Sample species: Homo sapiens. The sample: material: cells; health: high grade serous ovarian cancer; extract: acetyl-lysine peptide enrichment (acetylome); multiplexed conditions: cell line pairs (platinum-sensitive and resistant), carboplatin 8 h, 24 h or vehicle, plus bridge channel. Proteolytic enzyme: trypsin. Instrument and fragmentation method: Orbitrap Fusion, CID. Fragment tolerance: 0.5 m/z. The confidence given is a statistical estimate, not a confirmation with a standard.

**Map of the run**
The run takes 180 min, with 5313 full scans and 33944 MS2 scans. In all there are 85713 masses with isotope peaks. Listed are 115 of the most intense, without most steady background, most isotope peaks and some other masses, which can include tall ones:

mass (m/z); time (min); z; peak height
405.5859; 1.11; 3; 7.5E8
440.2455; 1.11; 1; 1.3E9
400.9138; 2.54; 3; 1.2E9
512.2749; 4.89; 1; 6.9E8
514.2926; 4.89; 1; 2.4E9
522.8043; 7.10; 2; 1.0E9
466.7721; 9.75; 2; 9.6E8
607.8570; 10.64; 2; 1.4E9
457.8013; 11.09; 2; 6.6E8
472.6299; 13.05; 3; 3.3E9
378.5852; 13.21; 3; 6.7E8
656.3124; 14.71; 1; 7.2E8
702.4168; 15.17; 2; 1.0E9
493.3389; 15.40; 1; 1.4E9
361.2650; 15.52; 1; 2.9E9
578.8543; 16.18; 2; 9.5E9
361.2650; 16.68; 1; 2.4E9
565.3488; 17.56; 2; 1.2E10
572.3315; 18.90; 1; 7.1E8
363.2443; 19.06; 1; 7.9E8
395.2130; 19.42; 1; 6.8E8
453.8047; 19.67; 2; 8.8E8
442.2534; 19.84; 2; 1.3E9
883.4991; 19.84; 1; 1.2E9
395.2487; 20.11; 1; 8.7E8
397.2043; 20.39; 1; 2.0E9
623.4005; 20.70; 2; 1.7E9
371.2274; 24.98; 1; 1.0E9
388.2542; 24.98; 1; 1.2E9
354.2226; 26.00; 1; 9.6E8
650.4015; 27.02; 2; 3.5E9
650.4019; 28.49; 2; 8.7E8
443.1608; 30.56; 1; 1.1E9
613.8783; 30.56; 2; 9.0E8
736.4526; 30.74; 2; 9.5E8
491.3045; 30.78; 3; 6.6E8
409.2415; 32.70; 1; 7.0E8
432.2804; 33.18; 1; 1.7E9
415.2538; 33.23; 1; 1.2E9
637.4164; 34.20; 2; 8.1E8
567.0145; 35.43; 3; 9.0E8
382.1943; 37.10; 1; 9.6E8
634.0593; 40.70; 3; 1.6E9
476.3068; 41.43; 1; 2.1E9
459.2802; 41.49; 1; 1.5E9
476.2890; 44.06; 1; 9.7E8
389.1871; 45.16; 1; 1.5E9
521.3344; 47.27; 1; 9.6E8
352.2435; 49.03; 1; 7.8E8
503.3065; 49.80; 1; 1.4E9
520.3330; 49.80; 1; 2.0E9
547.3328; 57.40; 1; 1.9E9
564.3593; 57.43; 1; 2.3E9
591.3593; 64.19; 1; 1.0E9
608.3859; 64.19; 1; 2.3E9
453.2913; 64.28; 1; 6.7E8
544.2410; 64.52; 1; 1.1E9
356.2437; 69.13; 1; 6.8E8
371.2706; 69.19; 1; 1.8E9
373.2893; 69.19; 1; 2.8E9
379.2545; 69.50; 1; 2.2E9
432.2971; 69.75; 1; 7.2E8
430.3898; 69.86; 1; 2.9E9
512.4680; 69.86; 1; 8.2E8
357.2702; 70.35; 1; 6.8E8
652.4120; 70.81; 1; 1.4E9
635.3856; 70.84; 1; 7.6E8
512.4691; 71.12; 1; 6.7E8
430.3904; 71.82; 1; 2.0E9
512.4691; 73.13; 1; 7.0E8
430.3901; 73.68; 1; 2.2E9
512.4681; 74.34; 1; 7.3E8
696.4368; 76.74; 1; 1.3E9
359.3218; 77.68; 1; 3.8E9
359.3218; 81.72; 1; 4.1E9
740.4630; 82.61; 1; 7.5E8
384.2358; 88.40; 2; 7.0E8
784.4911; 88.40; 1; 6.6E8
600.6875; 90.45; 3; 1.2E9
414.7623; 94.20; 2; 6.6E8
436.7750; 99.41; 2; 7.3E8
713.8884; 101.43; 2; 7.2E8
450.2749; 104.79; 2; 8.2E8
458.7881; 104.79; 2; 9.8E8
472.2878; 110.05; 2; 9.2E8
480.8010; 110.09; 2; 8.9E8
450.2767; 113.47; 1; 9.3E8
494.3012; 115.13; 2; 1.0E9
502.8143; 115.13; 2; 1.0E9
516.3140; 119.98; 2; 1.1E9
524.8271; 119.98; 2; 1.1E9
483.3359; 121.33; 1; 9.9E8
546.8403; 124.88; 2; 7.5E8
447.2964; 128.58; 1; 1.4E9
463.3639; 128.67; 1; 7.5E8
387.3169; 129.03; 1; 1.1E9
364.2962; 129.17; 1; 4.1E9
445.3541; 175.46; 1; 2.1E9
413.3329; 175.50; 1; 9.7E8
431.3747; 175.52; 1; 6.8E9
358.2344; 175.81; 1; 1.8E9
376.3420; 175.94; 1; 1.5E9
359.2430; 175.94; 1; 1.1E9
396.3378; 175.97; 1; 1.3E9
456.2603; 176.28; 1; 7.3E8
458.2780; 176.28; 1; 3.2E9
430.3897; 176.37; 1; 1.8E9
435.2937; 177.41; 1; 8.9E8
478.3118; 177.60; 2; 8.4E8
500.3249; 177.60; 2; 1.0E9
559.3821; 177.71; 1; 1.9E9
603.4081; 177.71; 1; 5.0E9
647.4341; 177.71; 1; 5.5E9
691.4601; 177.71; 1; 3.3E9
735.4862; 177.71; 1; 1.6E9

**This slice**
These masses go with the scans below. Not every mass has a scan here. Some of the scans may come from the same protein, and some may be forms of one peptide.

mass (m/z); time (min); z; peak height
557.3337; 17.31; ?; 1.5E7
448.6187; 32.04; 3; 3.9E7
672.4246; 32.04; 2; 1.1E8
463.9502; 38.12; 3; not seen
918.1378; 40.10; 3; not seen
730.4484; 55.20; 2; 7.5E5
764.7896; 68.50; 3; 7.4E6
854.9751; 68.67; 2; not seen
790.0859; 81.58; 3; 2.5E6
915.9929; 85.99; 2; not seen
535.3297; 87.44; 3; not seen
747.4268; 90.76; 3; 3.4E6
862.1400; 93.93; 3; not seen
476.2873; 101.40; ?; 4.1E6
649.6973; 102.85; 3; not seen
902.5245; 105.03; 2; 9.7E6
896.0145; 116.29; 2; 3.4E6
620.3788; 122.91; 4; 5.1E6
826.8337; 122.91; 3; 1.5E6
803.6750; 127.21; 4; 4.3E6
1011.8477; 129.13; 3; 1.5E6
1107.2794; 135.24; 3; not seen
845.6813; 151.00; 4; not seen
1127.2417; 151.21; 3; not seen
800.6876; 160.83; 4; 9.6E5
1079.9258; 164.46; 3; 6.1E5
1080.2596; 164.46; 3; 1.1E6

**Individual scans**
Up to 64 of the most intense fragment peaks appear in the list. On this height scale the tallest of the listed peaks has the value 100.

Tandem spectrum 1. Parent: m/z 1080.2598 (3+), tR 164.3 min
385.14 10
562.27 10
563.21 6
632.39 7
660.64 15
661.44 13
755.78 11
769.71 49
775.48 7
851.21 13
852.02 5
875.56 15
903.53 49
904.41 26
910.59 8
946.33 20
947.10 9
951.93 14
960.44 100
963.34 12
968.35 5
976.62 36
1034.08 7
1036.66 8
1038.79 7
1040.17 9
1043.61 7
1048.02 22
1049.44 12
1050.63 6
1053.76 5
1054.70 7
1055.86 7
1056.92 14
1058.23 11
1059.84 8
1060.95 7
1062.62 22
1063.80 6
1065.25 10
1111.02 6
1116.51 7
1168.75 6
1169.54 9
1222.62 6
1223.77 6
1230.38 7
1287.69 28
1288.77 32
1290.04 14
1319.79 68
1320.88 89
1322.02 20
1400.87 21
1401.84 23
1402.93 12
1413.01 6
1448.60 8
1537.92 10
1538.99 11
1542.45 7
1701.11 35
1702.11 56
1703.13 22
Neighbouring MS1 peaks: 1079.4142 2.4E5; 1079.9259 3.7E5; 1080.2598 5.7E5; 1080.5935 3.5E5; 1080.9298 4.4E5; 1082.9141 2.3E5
Match: (tmt)-NAFVNQPTADLHPN(deam)GLPPSYTIILLFR [0.65] or (tmt)-NAFVNQPTADLHPNGLPPSYTIILLFR picked at isotope +1 [0.05]
Either deamidation, or the instrument picked a heavier isotope.
Explained peaks (best match): 1038.79 [y8], 1222.62 [y10 +PS], 1319.79 [y11 +P], 660.64 [y11(2+)], 1702.11 [y15], 976.62 [y17(2+) +LH], 1034.08 [y18(2+) +D], 1168.75 [y21(2+) +PTA], 1413.01 [y25(2+)], 1448.60 [y26(2+) +A], 562.27 [b3 +(tmt)-NAF], 775.48 [b5 +VN], 903.53 [b6 +Q], 1287.69 [b10], 1400.87 [b11 +L], 1537.92 [b12 +H], 769.71 [b12(2+)], 960.44 [b16(2+)], 661.44 [y5 or b4], 1290.04 [y23(2+) or b22(2+)], 904.41 [b6 isotope], 1401.84 [b11 isotope], 1538.99 [b12 isotope], 1703.13 [y15 isotope]

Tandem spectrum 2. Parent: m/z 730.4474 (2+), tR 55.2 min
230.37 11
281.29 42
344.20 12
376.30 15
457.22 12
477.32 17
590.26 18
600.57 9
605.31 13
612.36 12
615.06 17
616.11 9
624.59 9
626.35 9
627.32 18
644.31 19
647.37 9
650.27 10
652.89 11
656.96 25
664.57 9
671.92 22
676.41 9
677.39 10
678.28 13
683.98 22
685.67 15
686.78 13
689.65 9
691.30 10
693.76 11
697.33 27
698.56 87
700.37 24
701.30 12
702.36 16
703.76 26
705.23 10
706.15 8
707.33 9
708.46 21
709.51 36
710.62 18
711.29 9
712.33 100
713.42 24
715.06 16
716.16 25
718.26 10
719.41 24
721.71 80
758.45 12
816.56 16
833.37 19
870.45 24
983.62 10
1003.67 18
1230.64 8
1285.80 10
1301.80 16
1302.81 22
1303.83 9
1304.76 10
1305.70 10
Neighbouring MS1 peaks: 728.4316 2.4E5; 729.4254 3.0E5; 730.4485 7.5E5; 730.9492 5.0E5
Match: (tmt)-NLK(ac)NEITK(tmt) [0.99]
Explained peaks: 376.30 [y1 +K(tmt)], 477.32 [y2 +T], 590.26 [y3 +I], 719.41 [y4 +E], 833.37 [y5 +N], 1003.67 [y6 +K(ac)], 344.20 [b1 +(tmt)-N], 457.22 [b2 +L], 627.32 [b3 +K(ac)], 870.45 [b5 +NE], 983.62 [b6 +I], 702.36 [y4-17], 721.71 [precursor-18(2+)]

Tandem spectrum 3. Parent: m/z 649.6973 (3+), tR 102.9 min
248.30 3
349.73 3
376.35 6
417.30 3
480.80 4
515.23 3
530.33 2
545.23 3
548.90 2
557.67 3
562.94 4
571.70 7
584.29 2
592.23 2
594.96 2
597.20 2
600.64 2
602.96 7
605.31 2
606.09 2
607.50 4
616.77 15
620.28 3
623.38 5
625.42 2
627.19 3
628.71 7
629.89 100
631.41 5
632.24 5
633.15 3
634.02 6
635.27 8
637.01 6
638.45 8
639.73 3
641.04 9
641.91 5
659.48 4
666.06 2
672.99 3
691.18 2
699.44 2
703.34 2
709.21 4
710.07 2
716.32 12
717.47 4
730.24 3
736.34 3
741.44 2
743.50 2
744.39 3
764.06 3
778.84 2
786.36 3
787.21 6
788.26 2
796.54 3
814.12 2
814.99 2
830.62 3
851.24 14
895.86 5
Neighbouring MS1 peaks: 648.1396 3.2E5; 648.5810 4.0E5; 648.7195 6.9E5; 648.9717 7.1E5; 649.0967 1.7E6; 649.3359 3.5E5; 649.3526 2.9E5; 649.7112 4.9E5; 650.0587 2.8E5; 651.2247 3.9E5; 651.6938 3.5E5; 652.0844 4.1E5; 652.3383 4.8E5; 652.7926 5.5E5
Match: (tmt)-TQSK(ac)PFSIQELELR [0.98]
Explained peaks: 417.30 [y3 +ELR], 530.33 [y4 +L], 616.77 [y10(2+)], 716.32 [b4], 717.47 [b4 isotope]

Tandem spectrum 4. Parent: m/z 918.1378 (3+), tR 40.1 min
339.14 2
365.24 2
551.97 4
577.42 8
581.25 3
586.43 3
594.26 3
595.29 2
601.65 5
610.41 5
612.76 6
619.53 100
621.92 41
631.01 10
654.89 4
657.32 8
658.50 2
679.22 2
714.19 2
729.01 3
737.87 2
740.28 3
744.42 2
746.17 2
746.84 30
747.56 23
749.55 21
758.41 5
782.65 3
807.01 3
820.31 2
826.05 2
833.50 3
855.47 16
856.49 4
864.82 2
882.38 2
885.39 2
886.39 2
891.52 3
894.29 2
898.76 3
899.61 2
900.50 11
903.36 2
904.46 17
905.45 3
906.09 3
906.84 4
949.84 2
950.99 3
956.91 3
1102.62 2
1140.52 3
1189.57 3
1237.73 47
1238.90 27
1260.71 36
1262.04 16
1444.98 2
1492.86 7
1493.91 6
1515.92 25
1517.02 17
Match: (tmt)-AQTSTDAPTSAPSAPPSTPTPSAGK(ac)R [0.90]
Explained peaks: 657.32 [y6], 855.47 [y8 +PT], 1237.73 [y12], 619.53 [y12(2+)], 654.89 [y13(2+) +A], 1492.86 [y15 +PS], 746.84 [y15(2+)], 782.65 [y16(2+) +A], 826.05 [y17(2+) +S], 833.50 [b6], 904.46 [b7 +A], 1102.62 [b9 +PT], 1189.57 [b10 +S], 1260.71 [b11 +A], 631.01 [b11(2+)], 1515.92 [b14 +PSA], 807.01 [b15(2+) +P], 749.55 [b14-18(2+)], 658.50 [y6 isotope], 856.49 [y8 isotope], 905.45 [b7 isotope], 1238.90 [y12 isotope], 1493.91 [y15 isotope], 1517.02 [b14 isotope]

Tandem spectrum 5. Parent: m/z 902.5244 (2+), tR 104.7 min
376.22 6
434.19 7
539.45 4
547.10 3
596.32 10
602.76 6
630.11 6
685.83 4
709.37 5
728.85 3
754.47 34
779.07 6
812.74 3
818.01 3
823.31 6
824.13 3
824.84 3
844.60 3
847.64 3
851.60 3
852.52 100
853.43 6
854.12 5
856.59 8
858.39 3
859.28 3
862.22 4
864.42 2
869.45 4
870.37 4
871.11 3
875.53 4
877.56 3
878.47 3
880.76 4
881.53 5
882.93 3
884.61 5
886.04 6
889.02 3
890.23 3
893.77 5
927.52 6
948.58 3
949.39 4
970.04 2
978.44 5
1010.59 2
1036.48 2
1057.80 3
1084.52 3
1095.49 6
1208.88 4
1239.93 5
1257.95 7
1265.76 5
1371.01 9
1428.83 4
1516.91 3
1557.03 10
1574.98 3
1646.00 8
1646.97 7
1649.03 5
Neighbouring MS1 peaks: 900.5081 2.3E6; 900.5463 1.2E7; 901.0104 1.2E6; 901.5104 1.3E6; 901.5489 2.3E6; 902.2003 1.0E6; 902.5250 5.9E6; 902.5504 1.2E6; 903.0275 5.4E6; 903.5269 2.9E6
Match: not identified

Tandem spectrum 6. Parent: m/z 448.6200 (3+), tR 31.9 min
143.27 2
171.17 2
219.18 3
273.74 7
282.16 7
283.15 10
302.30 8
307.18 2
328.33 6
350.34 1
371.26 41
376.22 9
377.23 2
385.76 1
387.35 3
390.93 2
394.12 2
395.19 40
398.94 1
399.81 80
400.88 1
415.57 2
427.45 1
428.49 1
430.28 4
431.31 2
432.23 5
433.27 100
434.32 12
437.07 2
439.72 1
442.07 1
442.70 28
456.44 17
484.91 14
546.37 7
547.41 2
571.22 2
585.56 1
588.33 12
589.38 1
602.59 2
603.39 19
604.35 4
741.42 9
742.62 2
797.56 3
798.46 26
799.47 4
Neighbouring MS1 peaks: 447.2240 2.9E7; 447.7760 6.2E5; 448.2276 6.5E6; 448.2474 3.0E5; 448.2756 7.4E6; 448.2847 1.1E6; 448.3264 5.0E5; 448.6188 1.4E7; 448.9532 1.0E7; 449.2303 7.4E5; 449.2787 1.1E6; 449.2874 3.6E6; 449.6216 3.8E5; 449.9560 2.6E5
Match: (tmt)-GLFGPPIGK(tmt) [0.90]
Explained peaks: 376.22 [y1 +K(tmt)], 433.27 [y2 +G], 546.37 [y3 +I], 273.74 [y3(2+)], 797.56 [y6 +GPP], 604.35 [b4], 798.46 [b6 +PP], 456.44 [b7(2+) +I], 484.91 [b8(2+) +G], 442.70 [precursor-18(3+)], 377.23 [y1 isotope], 434.32 [y2 isotope], 799.47 [b6 isotope]

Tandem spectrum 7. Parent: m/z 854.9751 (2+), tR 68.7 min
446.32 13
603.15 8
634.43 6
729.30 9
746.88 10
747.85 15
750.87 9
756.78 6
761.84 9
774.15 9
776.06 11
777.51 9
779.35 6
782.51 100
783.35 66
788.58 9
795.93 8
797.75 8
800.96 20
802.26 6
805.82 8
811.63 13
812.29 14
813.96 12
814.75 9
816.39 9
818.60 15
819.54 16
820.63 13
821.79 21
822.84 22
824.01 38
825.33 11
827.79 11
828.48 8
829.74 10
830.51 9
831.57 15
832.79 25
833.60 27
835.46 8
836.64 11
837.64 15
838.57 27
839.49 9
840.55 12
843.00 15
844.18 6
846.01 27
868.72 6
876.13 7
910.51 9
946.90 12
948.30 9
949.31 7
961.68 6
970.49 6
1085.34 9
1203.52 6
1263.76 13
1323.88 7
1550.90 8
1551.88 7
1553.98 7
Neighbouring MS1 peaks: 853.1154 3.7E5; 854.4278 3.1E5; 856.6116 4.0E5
Match: (tmt)-GVTFNVTTVDTK(ac)R [0.90]
Explained peaks: 446.32 [y3 +TK(ac)R], 961.68 [y8], 1323.88 [y11 +TFN], 634.43 [b4], 1263.76 [b10], 846.01 [precursor-18(2+)]

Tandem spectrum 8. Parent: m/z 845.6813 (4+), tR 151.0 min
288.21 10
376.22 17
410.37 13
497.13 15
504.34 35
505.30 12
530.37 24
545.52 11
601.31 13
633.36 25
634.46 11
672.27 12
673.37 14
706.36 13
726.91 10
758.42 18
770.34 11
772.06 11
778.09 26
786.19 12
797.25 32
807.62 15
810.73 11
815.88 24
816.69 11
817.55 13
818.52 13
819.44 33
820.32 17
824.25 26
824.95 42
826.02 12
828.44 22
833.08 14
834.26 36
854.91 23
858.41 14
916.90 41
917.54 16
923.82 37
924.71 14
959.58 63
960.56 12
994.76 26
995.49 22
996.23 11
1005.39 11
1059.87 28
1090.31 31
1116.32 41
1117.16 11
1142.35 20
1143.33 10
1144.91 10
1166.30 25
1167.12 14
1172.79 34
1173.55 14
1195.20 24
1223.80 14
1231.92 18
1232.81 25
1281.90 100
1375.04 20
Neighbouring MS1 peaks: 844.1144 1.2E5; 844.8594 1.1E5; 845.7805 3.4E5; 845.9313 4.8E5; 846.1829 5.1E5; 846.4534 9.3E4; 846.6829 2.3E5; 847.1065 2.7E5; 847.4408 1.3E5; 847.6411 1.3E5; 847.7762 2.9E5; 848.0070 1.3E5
Match: (tmt)-SYILTQGPLPNTC(cam)GHFWEMVWEQK(tmt) [0.90]
Explained peaks: 376.22 [y1 +K(tmt)], 504.34 [y2 +Q], 633.36 [y3 +E], 819.44 [y4 +W], 410.37 [y4(2+)], 824.95 [y10(2+)], 726.91 [y15(3+)], 706.36 [b4], 807.62 [b5 +T], 1166.30 [b18(2+)], 1231.92 [b19(2+) +M], 917.54 [b6-18], 505.30 [y2 isotope], 634.46 [y3 isotope], 820.32 [y4 isotope]

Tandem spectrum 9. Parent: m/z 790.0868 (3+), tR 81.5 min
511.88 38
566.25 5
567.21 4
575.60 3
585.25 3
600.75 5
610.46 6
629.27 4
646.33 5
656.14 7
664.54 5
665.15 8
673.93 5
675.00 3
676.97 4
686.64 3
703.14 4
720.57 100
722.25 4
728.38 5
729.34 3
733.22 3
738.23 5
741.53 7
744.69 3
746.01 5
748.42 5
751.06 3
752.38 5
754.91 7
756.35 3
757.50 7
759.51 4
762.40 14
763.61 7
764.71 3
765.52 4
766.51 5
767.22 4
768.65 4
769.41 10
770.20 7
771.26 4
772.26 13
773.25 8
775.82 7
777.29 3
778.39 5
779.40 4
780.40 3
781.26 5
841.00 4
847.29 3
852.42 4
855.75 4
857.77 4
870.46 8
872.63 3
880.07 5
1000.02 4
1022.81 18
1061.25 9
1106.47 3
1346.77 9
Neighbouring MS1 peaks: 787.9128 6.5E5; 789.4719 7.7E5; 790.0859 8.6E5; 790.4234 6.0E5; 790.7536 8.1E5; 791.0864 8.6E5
Match: (tmt)-MGSK(ac)SPGNTSQPPAFFSK(tmt) [0.99]
Explained peaks: 610.46 [y3 +FSK(tmt)], 757.50 [y4 +F], 1022.81 [y7 +PPA], 511.88 [y7(2+)], 762.40 [b5], 1346.77 [b11], 673.93 [b11(2+)], 880.07 [b15(2+)], 665.15 [b11-18(2+)]

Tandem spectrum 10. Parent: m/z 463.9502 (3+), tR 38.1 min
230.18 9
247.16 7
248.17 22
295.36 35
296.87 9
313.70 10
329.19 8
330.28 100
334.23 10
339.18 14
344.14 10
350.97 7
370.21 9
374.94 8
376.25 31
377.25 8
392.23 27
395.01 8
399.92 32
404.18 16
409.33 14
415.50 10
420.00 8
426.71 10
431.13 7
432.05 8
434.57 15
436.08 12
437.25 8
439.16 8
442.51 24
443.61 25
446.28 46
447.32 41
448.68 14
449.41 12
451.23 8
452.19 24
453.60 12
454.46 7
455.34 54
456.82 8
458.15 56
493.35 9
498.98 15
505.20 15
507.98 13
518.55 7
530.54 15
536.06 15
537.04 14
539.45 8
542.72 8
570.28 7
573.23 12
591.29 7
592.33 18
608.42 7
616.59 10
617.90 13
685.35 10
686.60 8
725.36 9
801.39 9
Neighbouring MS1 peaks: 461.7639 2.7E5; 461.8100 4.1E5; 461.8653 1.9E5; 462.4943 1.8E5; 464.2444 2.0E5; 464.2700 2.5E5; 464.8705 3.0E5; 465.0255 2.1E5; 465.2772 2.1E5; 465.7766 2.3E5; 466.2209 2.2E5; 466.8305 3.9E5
Match: (tmt)-TPSK(ac)LSEK(tmt) [0.90]
Explained peaks: 376.25 [y1 +K(tmt)], 505.20 [y2 +E], 592.33 [y3 +S], 530.54 [y7(2+)], 685.35 [b4], 399.92 [b5(2+) +L], 507.98 [b7(2+) +SE], 458.15 [precursor-18(3+)], 377.25 [y1 isotope]

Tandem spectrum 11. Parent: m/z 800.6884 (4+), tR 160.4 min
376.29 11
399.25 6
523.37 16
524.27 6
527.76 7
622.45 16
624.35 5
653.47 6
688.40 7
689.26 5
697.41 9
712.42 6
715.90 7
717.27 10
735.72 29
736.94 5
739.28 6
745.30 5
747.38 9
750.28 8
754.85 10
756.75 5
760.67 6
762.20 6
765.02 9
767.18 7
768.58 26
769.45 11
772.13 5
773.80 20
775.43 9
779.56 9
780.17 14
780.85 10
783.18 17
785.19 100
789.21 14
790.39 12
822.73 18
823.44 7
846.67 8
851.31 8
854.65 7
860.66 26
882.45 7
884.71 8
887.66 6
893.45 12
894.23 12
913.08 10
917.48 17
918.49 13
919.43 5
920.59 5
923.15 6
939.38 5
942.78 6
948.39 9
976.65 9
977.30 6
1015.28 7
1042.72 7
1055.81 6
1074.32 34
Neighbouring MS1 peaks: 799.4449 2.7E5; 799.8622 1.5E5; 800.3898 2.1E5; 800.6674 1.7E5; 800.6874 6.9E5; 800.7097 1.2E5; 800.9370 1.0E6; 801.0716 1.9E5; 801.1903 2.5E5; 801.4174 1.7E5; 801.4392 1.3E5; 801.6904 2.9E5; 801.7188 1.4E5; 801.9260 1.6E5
Match: (tmt)-FWVLAAHPNLNLFAAGHDGGM(ox)IVFK(tmt) [0.98]
Explained peaks: 376.29 [y1 +K(tmt)], 523.37 [y2 +F], 622.45 [y3 +V], 854.65 [y14(2+)], 775.43 [b4], 846.67 [b5 +A], 917.48 [b6 +A], 948.39 [b15(2+)], 976.65 [b16(2+) +G], 697.41 [b17(3+) +H], 822.73 [b21(3+)], 893.45 [b23(3+) +IV], 524.27 [y2 isotope]

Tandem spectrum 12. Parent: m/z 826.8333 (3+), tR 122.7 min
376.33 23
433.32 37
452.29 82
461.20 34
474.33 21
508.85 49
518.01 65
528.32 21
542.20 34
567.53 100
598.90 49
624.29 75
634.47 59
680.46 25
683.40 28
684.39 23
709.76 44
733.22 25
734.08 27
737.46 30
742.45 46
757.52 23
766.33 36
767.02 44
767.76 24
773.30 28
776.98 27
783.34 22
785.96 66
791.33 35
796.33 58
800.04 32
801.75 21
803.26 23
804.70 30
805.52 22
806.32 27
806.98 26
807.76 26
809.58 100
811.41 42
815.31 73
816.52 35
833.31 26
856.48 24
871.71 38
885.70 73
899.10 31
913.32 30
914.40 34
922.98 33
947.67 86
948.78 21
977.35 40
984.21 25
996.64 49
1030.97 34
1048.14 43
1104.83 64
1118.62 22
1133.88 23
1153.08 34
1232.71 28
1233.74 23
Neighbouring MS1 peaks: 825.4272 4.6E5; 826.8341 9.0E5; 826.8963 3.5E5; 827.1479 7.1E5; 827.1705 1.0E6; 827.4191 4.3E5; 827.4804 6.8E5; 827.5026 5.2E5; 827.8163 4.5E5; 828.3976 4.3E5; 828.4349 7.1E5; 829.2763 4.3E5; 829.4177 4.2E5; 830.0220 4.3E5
Match: (tmt)-LVHLQTLVLNGNPLLHAQLR [0.99]
Explained peaks: 624.29 [y5], 737.46 [y6 +L], 947.67 [y8 +PL], 474.33 [y8(2+)], 1118.62 [y10 +GN], 1232.71 [y11 +N], 518.01 [b7(2+)], 1133.88 [b8 +V], 567.53 [b8(2+)], 709.76 [b11(2+) +LNG], 766.33 [b12(2+) +N], 815.31 [b13(2+) +P], 871.71 [b14(2+) +L], 996.64 [b16(2+) +LH], 1153.08 [b19(2+) +AQL], 757.52 [b12-18(2+)], 948.78 [y8 isotope], 1233.74 [y11 isotope]

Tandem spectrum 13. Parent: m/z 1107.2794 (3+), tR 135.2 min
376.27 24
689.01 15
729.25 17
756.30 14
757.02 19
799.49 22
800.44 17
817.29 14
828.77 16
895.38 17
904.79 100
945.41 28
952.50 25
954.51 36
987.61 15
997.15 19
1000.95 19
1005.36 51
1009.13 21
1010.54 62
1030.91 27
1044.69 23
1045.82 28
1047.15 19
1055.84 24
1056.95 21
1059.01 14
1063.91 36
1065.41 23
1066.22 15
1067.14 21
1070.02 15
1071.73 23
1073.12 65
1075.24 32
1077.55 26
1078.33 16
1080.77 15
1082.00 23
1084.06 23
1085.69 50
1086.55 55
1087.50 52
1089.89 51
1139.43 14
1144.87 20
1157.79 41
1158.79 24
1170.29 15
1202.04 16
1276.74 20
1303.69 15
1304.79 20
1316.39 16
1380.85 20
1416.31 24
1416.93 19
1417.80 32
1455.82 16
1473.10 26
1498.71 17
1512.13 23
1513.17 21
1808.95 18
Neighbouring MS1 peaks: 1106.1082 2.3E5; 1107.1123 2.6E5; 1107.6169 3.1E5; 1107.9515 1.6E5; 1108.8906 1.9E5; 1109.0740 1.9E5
Match: (tmt)-AWVGGVGNYK(ac)LGGN(deam)YGPTVLVQQEALK(tmt) [0.70] or (tmt)-AWVGGVGN(deam)YK(ac)LGGNYGPTVLVQQEALK(tmt) [0.20]
Explained peaks (best match): 376.27 [y1 +K(tmt)], 817.29 [y5], 1044.69 [y7 +VQ], 1157.79 [y8 +L], 1512.13 [y12], 895.38 [y14(2+) +N(deam)Y], 1009.13 [y17(2+) +LGG], 799.49 [b6], 1303.69 [b10], 1808.95 [b15], 904.79 [b15(2+)], 1082.00 [b19(2+)], 1316.39 [b23(2+)], 1380.85 [b24(2+) +E], 1416.31 [b25(2+) +A], 1473.10 [b26(2+) +L], 1455.82 [b12-18], 1073.12 [b19-18(2+)], 945.41 [y6 or y25(3+)], 952.50 [y16(2+) or b8-18], 1158.79 [y8 isotope], 1513.17 [y12 isotope]

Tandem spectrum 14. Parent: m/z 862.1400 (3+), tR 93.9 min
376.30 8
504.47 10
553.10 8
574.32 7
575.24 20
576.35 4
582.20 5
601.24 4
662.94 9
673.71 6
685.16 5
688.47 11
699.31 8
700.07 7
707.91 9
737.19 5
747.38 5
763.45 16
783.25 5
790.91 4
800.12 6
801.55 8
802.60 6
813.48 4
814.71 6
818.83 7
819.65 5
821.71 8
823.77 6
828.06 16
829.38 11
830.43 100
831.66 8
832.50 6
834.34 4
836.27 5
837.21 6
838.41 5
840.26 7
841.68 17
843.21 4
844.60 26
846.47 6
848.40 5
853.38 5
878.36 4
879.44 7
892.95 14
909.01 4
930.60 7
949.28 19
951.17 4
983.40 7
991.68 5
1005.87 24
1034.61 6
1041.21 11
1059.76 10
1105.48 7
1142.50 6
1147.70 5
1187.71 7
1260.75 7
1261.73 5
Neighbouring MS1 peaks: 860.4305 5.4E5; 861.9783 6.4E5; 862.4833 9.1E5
Match: (tmt)-SGK(ac)MNMNILHQEELIAQK(tmt) [0.99]
Explained peaks: 376.30 [y1 +K(tmt)], 504.47 [y2 +Q], 575.24 [y3 +A], 688.47 [y4 +I], 801.55 [y5 +L], 930.60 [y6 +E], 1059.76 [y7 +E], 1187.71 [y8 +Q], 662.94 [y9(2+) +H], 1034.61 [b7], 1147.70 [b8 +I], 1260.75 [b9 +L], 699.31 [b10(2+) +H], 763.45 [b11(2+) +Q], 828.06 [b12(2+) +E], 949.28 [b14(2+) +EL], 1005.87 [b15(2+) +I], 1041.21 [b16(2+) +A], 576.35 [y3 isotope], 1261.73 [b9 isotope]

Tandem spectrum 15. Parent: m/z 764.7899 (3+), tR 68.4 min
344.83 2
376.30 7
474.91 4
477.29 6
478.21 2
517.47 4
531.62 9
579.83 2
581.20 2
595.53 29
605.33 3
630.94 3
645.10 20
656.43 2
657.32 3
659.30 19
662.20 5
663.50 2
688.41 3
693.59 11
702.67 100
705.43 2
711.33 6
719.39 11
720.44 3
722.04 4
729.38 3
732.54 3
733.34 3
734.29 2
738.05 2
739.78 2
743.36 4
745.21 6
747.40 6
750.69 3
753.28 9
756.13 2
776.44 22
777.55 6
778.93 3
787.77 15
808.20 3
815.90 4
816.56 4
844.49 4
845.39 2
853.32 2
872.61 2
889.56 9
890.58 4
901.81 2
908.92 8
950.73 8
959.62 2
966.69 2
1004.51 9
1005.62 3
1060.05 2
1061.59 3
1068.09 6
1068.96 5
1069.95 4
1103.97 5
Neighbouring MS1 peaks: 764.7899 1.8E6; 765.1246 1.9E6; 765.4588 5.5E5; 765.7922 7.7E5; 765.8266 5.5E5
Match: (tmt)-TK(tmt)PYIQVDIGGGQTK(tmt) [0.99]
Explained peaks: 376.30 [y1 +K(tmt)], 477.29 [y2 +T], 605.33 [y3 +Q], 719.39 [y5 +GG], 776.44 [y6 +G], 889.56 [y7 +I], 1004.51 [y8 +D], 688.41 [b2 +(tmt)-TK(tmt)], 1061.59 [b5 +PYI], 531.62 [b5(2+)], 595.53 [b6(2+) +Q], 645.10 [b7(2+) +V], 702.67 [b8(2+) +D], 787.77 [b10(2+) +IG], 844.49 [b12(2+) +GG], 693.59 [b8-18(2+)], 478.21 [y2 isotope], 720.44 [y5 isotope], 777.55 [y6 isotope], 890.58 [y7 isotope], 1005.62 [y8 isotope]

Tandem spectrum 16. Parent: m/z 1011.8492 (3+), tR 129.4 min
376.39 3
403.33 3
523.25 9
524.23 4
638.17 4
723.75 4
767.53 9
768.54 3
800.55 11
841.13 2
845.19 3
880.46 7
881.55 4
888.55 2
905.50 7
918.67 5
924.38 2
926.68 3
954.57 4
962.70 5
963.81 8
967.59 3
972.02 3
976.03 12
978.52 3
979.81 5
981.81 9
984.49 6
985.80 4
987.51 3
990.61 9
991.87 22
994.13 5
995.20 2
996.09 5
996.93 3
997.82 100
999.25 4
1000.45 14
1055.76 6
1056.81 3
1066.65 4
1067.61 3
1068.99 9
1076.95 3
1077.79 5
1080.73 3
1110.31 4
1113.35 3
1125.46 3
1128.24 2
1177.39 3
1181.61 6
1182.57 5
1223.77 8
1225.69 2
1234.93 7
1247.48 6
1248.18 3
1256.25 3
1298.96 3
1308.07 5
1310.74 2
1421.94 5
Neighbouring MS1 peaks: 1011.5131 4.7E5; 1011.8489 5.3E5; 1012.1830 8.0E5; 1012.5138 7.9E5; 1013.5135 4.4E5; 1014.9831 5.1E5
Match: (tmt)-AVEEK(ac)IEWLESHQDADIEDFK(tmt) picked at isotope +2 [0.85]
Explained peaks: 376.39 [y1 +K(tmt)], 523.25 [y2 +F], 880.46 [y5 +IED], 1066.65 [y7 +AD], 1181.61 [y8 +D], 888.55 [y13(2+)], 981.81 [y14(2+) +W], 978.52 [y6-17], 800.55 [a5], 767.53 [y4 or y11(2+)], 524.23 [y2 isotope], 881.55 [y5 isotope], 1067.61 [y7 isotope], 1182.57 [y8 isotope]

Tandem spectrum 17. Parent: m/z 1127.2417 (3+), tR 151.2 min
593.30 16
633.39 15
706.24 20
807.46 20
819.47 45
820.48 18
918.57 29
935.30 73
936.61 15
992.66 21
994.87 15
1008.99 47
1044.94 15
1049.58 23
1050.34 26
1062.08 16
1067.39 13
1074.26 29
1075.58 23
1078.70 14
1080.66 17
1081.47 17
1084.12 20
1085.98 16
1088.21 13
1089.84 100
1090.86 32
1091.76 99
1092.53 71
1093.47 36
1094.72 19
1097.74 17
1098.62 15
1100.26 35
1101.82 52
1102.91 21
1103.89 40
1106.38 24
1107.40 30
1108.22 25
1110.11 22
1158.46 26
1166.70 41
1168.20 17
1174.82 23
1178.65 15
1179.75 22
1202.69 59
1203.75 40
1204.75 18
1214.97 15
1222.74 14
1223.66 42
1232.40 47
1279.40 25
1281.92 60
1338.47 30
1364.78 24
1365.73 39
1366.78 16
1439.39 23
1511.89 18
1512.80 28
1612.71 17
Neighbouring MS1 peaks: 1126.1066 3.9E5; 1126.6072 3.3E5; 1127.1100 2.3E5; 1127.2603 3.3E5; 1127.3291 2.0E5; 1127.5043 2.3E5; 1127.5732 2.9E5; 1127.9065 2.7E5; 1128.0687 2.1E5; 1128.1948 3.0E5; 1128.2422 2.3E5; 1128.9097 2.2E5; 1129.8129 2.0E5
Same neutral mass as scan 8, in a different charge state and at about the same time. Shared peaks include scan 8's b5, y3 and y4.
Match: (tmt)-SYILTQGPLPNTC(cam)GHFWEMVWEQK(tmt) [0.99]
Explained peaks: 633.39 [y3 +EQK(tmt)], 819.47 [y4 +W], 918.57 [y5 +V], 1049.58 [y6 +M], 1178.65 [y7 +E], 1364.78 [y8 +W], 1511.89 [y9 +F], 1089.84 [y15(2+)], 593.30 [b3 +(tmt)-SYI], 807.46 [b5 +LT], 992.66 [b7 +QG], 1202.69 [b9 +PL], 935.30 [b15(2+)], 1008.99 [b16(2+) +F], 1101.82 [b17(2+) +W], 1080.66 [y15-18(2+)], 1222.74 [b19-18(2+)], 820.48 [y4 isotope], 1203.75 [b9 isotope]

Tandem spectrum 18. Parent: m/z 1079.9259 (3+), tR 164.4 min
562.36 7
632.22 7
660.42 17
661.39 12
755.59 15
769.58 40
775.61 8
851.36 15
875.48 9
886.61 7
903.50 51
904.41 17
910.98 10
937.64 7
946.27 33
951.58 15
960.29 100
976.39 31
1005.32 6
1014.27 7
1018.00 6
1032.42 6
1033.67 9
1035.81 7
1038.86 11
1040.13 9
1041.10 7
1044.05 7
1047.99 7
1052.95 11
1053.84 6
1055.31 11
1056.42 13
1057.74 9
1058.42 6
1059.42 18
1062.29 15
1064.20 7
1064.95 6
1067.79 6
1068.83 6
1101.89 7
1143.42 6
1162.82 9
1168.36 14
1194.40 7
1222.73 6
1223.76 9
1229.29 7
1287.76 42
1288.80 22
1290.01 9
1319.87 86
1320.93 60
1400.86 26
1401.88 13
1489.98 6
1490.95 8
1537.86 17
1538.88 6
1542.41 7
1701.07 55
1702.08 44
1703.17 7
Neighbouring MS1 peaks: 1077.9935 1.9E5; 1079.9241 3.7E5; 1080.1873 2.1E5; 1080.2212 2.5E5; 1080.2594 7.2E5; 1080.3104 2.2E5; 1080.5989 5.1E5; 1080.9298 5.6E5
Match: (tmt)-NAFVNQPTADLHPNGLPPSYTIILLFR [0.99]
Explained peaks: 1038.86 [y8], 1222.73 [y10 +PS], 1319.87 [y11 +P], 660.42 [y11(2+)], 1489.98 [y13 +GL], 1701.07 [y15 +PN], 851.36 [y15(2+)], 976.39 [y17(2+) +LH], 1033.67 [y18(2+) +D], 1168.36 [y21(2+) +PTA], 562.36 [b3 +(tmt)-NAF], 775.61 [b5 +VN], 1287.76 [b10], 1400.86 [b11 +L], 1537.86 [b12 +H], 769.58 [b12(2+)], 960.29 [b16(2+)], 886.61 [b6-17], 903.50 [b15(2+) or b6], 1288.80 [b10 isotope], 1320.93 [y11 isotope], 1401.88 [b11 isotope], 1538.88 [b12 isotope], 1702.08 [y15 isotope]

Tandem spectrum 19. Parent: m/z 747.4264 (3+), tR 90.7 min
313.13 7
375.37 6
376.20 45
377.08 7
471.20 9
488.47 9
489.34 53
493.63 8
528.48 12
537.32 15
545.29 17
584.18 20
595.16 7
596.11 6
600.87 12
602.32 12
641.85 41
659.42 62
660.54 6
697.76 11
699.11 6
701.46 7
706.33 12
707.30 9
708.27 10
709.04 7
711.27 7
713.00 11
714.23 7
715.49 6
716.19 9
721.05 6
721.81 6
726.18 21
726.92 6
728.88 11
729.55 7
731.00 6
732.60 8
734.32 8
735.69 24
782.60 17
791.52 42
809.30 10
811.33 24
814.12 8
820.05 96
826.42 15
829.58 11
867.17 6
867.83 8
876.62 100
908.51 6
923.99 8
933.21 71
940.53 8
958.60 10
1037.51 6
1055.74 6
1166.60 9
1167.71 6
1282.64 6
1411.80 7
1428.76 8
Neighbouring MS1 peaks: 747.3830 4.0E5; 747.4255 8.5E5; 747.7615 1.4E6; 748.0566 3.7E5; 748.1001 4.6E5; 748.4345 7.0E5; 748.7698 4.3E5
Match: (tmt)-NSNPALNDNLEK(ac)GLLK(tmt) [0.99]
Explained peaks: 376.20 [y1 +K(tmt)], 489.34 [y2 +L], 602.32 [y3 +L], 659.42 [y4 +G], 829.58 [y5 +K(ac)], 958.60 [y6 +E], 708.27 [y10(2+)], 545.29 [b3 +(tmt)-NSN], 826.42 [b6 +PAL], 528.48 [b8(2+) +ND], 1282.64 [b10 +NL], 641.85 [b10(2+)], 1411.80 [b11 +E], 706.33 [b11(2+)], 791.52 [b12(2+) +K(ac)], 820.05 [b13(2+) +G], 876.62 [b14(2+) +L], 933.21 [b15(2+) +L], 809.30 [b6-17], 1037.51 [b8-18], 782.60 [b12-18(2+)], 923.99 [b15-18(2+)], 697.76 [b11-18(2+) or b11-17(2+)], 811.33 [b13-17(2+) or b13-18(2+)], 940.53 [b7 or y6-18], 377.08 [y1 isotope], 660.54 [y4 isotope]

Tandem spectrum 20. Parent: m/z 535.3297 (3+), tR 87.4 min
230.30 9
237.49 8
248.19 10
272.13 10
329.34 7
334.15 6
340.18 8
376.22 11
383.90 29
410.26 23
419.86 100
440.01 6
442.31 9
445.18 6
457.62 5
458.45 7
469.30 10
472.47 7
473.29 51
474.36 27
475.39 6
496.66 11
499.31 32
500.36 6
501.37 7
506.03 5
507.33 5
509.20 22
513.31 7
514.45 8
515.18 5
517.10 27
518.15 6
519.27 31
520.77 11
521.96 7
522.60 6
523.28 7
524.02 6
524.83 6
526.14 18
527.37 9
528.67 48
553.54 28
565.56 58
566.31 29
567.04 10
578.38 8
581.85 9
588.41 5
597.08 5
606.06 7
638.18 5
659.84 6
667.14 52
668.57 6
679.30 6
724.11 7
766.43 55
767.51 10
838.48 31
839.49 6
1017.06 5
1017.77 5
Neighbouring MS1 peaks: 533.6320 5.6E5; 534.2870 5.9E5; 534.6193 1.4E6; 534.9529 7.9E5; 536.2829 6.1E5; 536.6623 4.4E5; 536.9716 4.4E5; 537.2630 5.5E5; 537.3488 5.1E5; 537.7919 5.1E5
Match: (tmt)-GAPVIVPELGK(ac)PR [0.99]
Explained peaks: 272.13 [y2 +PR], 442.31 [y3 +K(ac)], 499.31 [y4 +G], 838.48 [y7 +PEL], 419.86 [y7(2+)], 469.30 [y8(2+) +V], 526.14 [y9(2+) +I], 766.43 [b6], 496.66 [b8(2+) +PE], 553.54 [b9(2+) +L], 581.85 [b10(2+) +G], 667.14 [b11(2+) +K(ac)], 566.31 [y10-18(2+)], 340.18 [b2-18], 383.90 [b6(2+) or y10(3+)], 500.36 [y4 isotope], 767.51 [b6 isotope], 839.49 [y7 isotope]

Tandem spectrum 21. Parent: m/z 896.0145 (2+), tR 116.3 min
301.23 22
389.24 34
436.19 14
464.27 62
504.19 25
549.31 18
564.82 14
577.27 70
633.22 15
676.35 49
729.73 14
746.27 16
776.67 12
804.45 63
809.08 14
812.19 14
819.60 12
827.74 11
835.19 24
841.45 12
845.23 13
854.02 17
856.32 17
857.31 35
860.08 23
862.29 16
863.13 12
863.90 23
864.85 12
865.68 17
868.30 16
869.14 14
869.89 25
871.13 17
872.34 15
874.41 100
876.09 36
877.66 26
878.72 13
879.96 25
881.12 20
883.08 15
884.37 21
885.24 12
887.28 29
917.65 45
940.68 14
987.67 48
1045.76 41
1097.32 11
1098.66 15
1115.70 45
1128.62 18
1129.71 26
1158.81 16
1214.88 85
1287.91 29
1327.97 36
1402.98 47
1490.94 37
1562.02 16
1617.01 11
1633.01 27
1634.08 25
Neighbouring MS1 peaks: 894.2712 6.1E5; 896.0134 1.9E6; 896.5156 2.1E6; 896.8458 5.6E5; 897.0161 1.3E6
Match: (tmt)-AYIVQLQIEDLTR [0.99]
Explained peaks: 389.24 [y3 +LTR], 504.19 [y4 +D], 633.22 [y5 +E], 874.41 [y7 +QI], 987.67 [y8 +L], 1115.70 [y9 +Q], 1214.88 [y10 +V], 1327.97 [y11 +I], 1490.94 [y12 +Y], 301.23 [b1 +(tmt)-A], 464.27 [b2 +Y], 577.27 [b3 +I], 676.35 [b4 +V], 804.45 [b5 +Q], 917.65 [b6 +L], 1045.76 [b7 +Q], 1158.81 [b8 +I], 1287.91 [b9 +E], 1402.98 [b10 +D], 1617.01 [b12 +LT], 1098.66 [y9-17], 436.19 [a2], 776.67 [a5], 746.27 [y12(2+) or y6], 887.28 [precursor-18(2+)]

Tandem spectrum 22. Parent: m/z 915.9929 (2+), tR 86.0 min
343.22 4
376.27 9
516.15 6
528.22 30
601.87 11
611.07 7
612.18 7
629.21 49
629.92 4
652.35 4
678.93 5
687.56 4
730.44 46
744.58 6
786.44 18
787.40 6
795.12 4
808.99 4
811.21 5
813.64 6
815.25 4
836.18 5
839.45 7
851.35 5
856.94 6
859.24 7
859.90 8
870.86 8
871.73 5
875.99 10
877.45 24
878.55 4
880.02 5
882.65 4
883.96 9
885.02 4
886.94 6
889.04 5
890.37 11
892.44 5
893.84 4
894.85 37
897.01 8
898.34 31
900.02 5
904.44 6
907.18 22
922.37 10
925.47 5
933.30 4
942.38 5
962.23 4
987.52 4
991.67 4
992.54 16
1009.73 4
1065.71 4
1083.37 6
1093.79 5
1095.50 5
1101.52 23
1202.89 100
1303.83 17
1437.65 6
Match: (ac)-ATGANATPLDFPSK(ac)K(tmt) [0.99]
Explained peaks: 376.27 [y1 +K(tmt)], 730.44 [y4 +PSK(ac)], 877.45 [y5 +F], 992.54 [y6 +D], 1202.89 [y8 +PL], 601.87 [y8(2+)], 1303.83 [y9 +T], 652.35 [y9(2+)], 808.99 [y13(2+)], 343.22 [b4], 528.22 [b6 +NA], 629.21 [b7 +T], 839.45 [b9 +PL], 1101.52 [b11 +DF], 1437.65 [b14-18], 907.18 [precursor-18(2+)], 878.55 [y5 isotope]

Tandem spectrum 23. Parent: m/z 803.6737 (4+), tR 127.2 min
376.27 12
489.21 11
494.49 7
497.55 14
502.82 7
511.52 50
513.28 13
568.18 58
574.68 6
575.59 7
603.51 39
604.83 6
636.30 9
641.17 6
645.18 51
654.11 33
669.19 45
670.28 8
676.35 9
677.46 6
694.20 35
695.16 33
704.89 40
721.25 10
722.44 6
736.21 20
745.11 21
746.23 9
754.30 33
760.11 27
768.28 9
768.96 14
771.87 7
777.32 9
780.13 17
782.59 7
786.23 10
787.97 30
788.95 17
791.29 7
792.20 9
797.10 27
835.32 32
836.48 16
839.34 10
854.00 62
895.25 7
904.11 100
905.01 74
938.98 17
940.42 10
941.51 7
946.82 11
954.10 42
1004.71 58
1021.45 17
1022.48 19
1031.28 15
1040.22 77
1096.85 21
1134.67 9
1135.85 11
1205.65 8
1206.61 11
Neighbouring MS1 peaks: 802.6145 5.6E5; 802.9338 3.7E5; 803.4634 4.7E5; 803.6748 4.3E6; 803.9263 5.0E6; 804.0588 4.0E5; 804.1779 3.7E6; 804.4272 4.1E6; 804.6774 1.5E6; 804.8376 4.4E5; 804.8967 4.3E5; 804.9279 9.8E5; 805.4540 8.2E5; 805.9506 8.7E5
Match: (tmt)-YTLNNWLATVTLGQAGMHATYYHK(tmt) [0.99]
Explained peaks: 376.27 [y1 +K(tmt)], 513.28 [y2 +H], 676.35 [y3 +Y], 940.42 [y5 +TY], 574.68 [y7(2+) +HA], 797.10 [y12(2+)], 904.11 [y14(2+) +TL], 636.30 [y15(3+) +V], 494.49 [b2 +(tmt)-YT], 721.25 [b4 +LN], 835.32 [b5 +N], 1021.45 [b6 +W], 1134.67 [b7 +L], 1205.65 [b8 +A], 938.98 [b15(2+)], 839.34 [y4 or b13(2+)], 722.44 [b4 isotope], 836.48 [b5 isotope], 941.51 [y5 isotope]

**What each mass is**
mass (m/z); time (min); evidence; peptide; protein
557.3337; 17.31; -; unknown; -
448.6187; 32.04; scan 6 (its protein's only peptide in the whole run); (tmt)-GLFGPPIGK(tmt); DNAH3 (rests on one peptide)
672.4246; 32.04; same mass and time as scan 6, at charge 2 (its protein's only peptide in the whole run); (tmt)-GLFGPPIGK(tmt); DNAH3 (rests on one peptide)
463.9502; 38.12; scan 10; (tmt)-TPSK(ac)LSEK(tmt); PBK
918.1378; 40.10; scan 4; (tmt)-AQTSTDAPTSAPSAPPSTPTPSAGK(ac)R; SUGP1
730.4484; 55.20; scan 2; (tmt)-NLK(ac)NEITK(tmt); COPA
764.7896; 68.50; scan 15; (tmt)-TK(tmt)PYIQVDIGGGQTK(tmt); HSPA5
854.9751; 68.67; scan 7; (tmt)-GVTFNVTTVDTK(ac)R; CLIC1
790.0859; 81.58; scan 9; (tmt)-MGSK(ac)SPGNTSQPPAFFSK(tmt); NCOR2
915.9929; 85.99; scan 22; (ac)-ATGANATPLDFPSK(ac)K(tmt); SF1
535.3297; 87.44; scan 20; (tmt)-GAPVIVPELGK(ac)PR; NCOR2
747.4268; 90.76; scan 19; (tmt)-NSNPALNDNLEK(ac)GLLK(tmt); CLIC1
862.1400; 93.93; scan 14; (tmt)-SGK(ac)MNMNILHQEELIAQK(tmt); SUGP1
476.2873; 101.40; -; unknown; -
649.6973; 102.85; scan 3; (tmt)-TQSK(ac)PFSIQELELR; NCOR2
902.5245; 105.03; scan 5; unknown; -
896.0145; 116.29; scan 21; (tmt)-AYIVQLQIEDLTR; SF1
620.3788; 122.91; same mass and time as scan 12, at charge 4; (tmt)-LVHLQTLVLNGNPLLHAQLR; FLII
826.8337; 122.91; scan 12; (tmt)-LVHLQTLVLNGNPLLHAQLR; FLII
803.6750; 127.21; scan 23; (tmt)-YTLNNWLATVTLGQAGMHATYYHK(tmt); TOMM40
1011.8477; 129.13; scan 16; (tmt)-AVEEK(ac)IEWLESHQDADIEDFK(tmt) picked at isotope +2; HSPA5
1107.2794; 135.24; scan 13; (tmt)-AWVGGVGNYK(ac)LGGN(deam)YGPTVLVQQEALK(tmt) (uncertain); BCAT2
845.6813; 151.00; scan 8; (tmt)-SYILTQGPLPNTC(cam)GHFWEMVWEQK(tmt); PTPN1
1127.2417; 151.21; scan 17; (tmt)-SYILTQGPLPNTC(cam)GHFWEMVWEQK(tmt); PTPN1
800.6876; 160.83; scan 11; (tmt)-FWVLAAHPNLNLFAAGHDGGM(ox)IVFK(tmt); COPA
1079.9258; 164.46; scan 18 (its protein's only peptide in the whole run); (tmt)-NAFVNQPTADLHPNGLPPSYTIILLFR; COL12A1 (rests on one peptide)
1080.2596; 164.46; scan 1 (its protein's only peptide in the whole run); (tmt)-NAFVNQPTADLHPN(deam)GLPPSYTIILLFR (uncertain); COL12A1, if the peptide is right (rests on one peptide)

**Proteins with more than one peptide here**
- Scans 2 and 11: 2 peptides of Coatomer subunit alpha (COPA, P53621). These scans cover residues 294-318 and 439-446 of its 1224 residues.
- Scans 3, 9 and 20: 3 peptides of Nuclear receptor corepressor 2 (NCOR2, Q9Y618). These scans cover residues 1525-1537, 2023-2036 and 2254-2271 of its 2514 residues.
- Scans 4 and 14: 2 peptides of SURP and G-patch domain-containing protein 1 (SUGP1, Q8IWZ8). These scans cover residues 25-42 and 99-124 of its 645 residues.
- Scans 7 and 19: 2 peptides of Chloride intracellular channel protein 1 (CLIC1, O00299). These scans cover residues 38-50 and 120-135 of its 241 residues.
- Scans 15 and 16: 2 peptides of Endoplasmic reticulum chaperone BiP (HSPA5, P11021). These scans cover residues 124-138 and 597-617 of its 654 residues.
- Scans 21 and 22: 2 peptides of Splicing factor 1 (SF1, Q15637). These scans cover residues 2-16 and 51-63 of its 639 residues.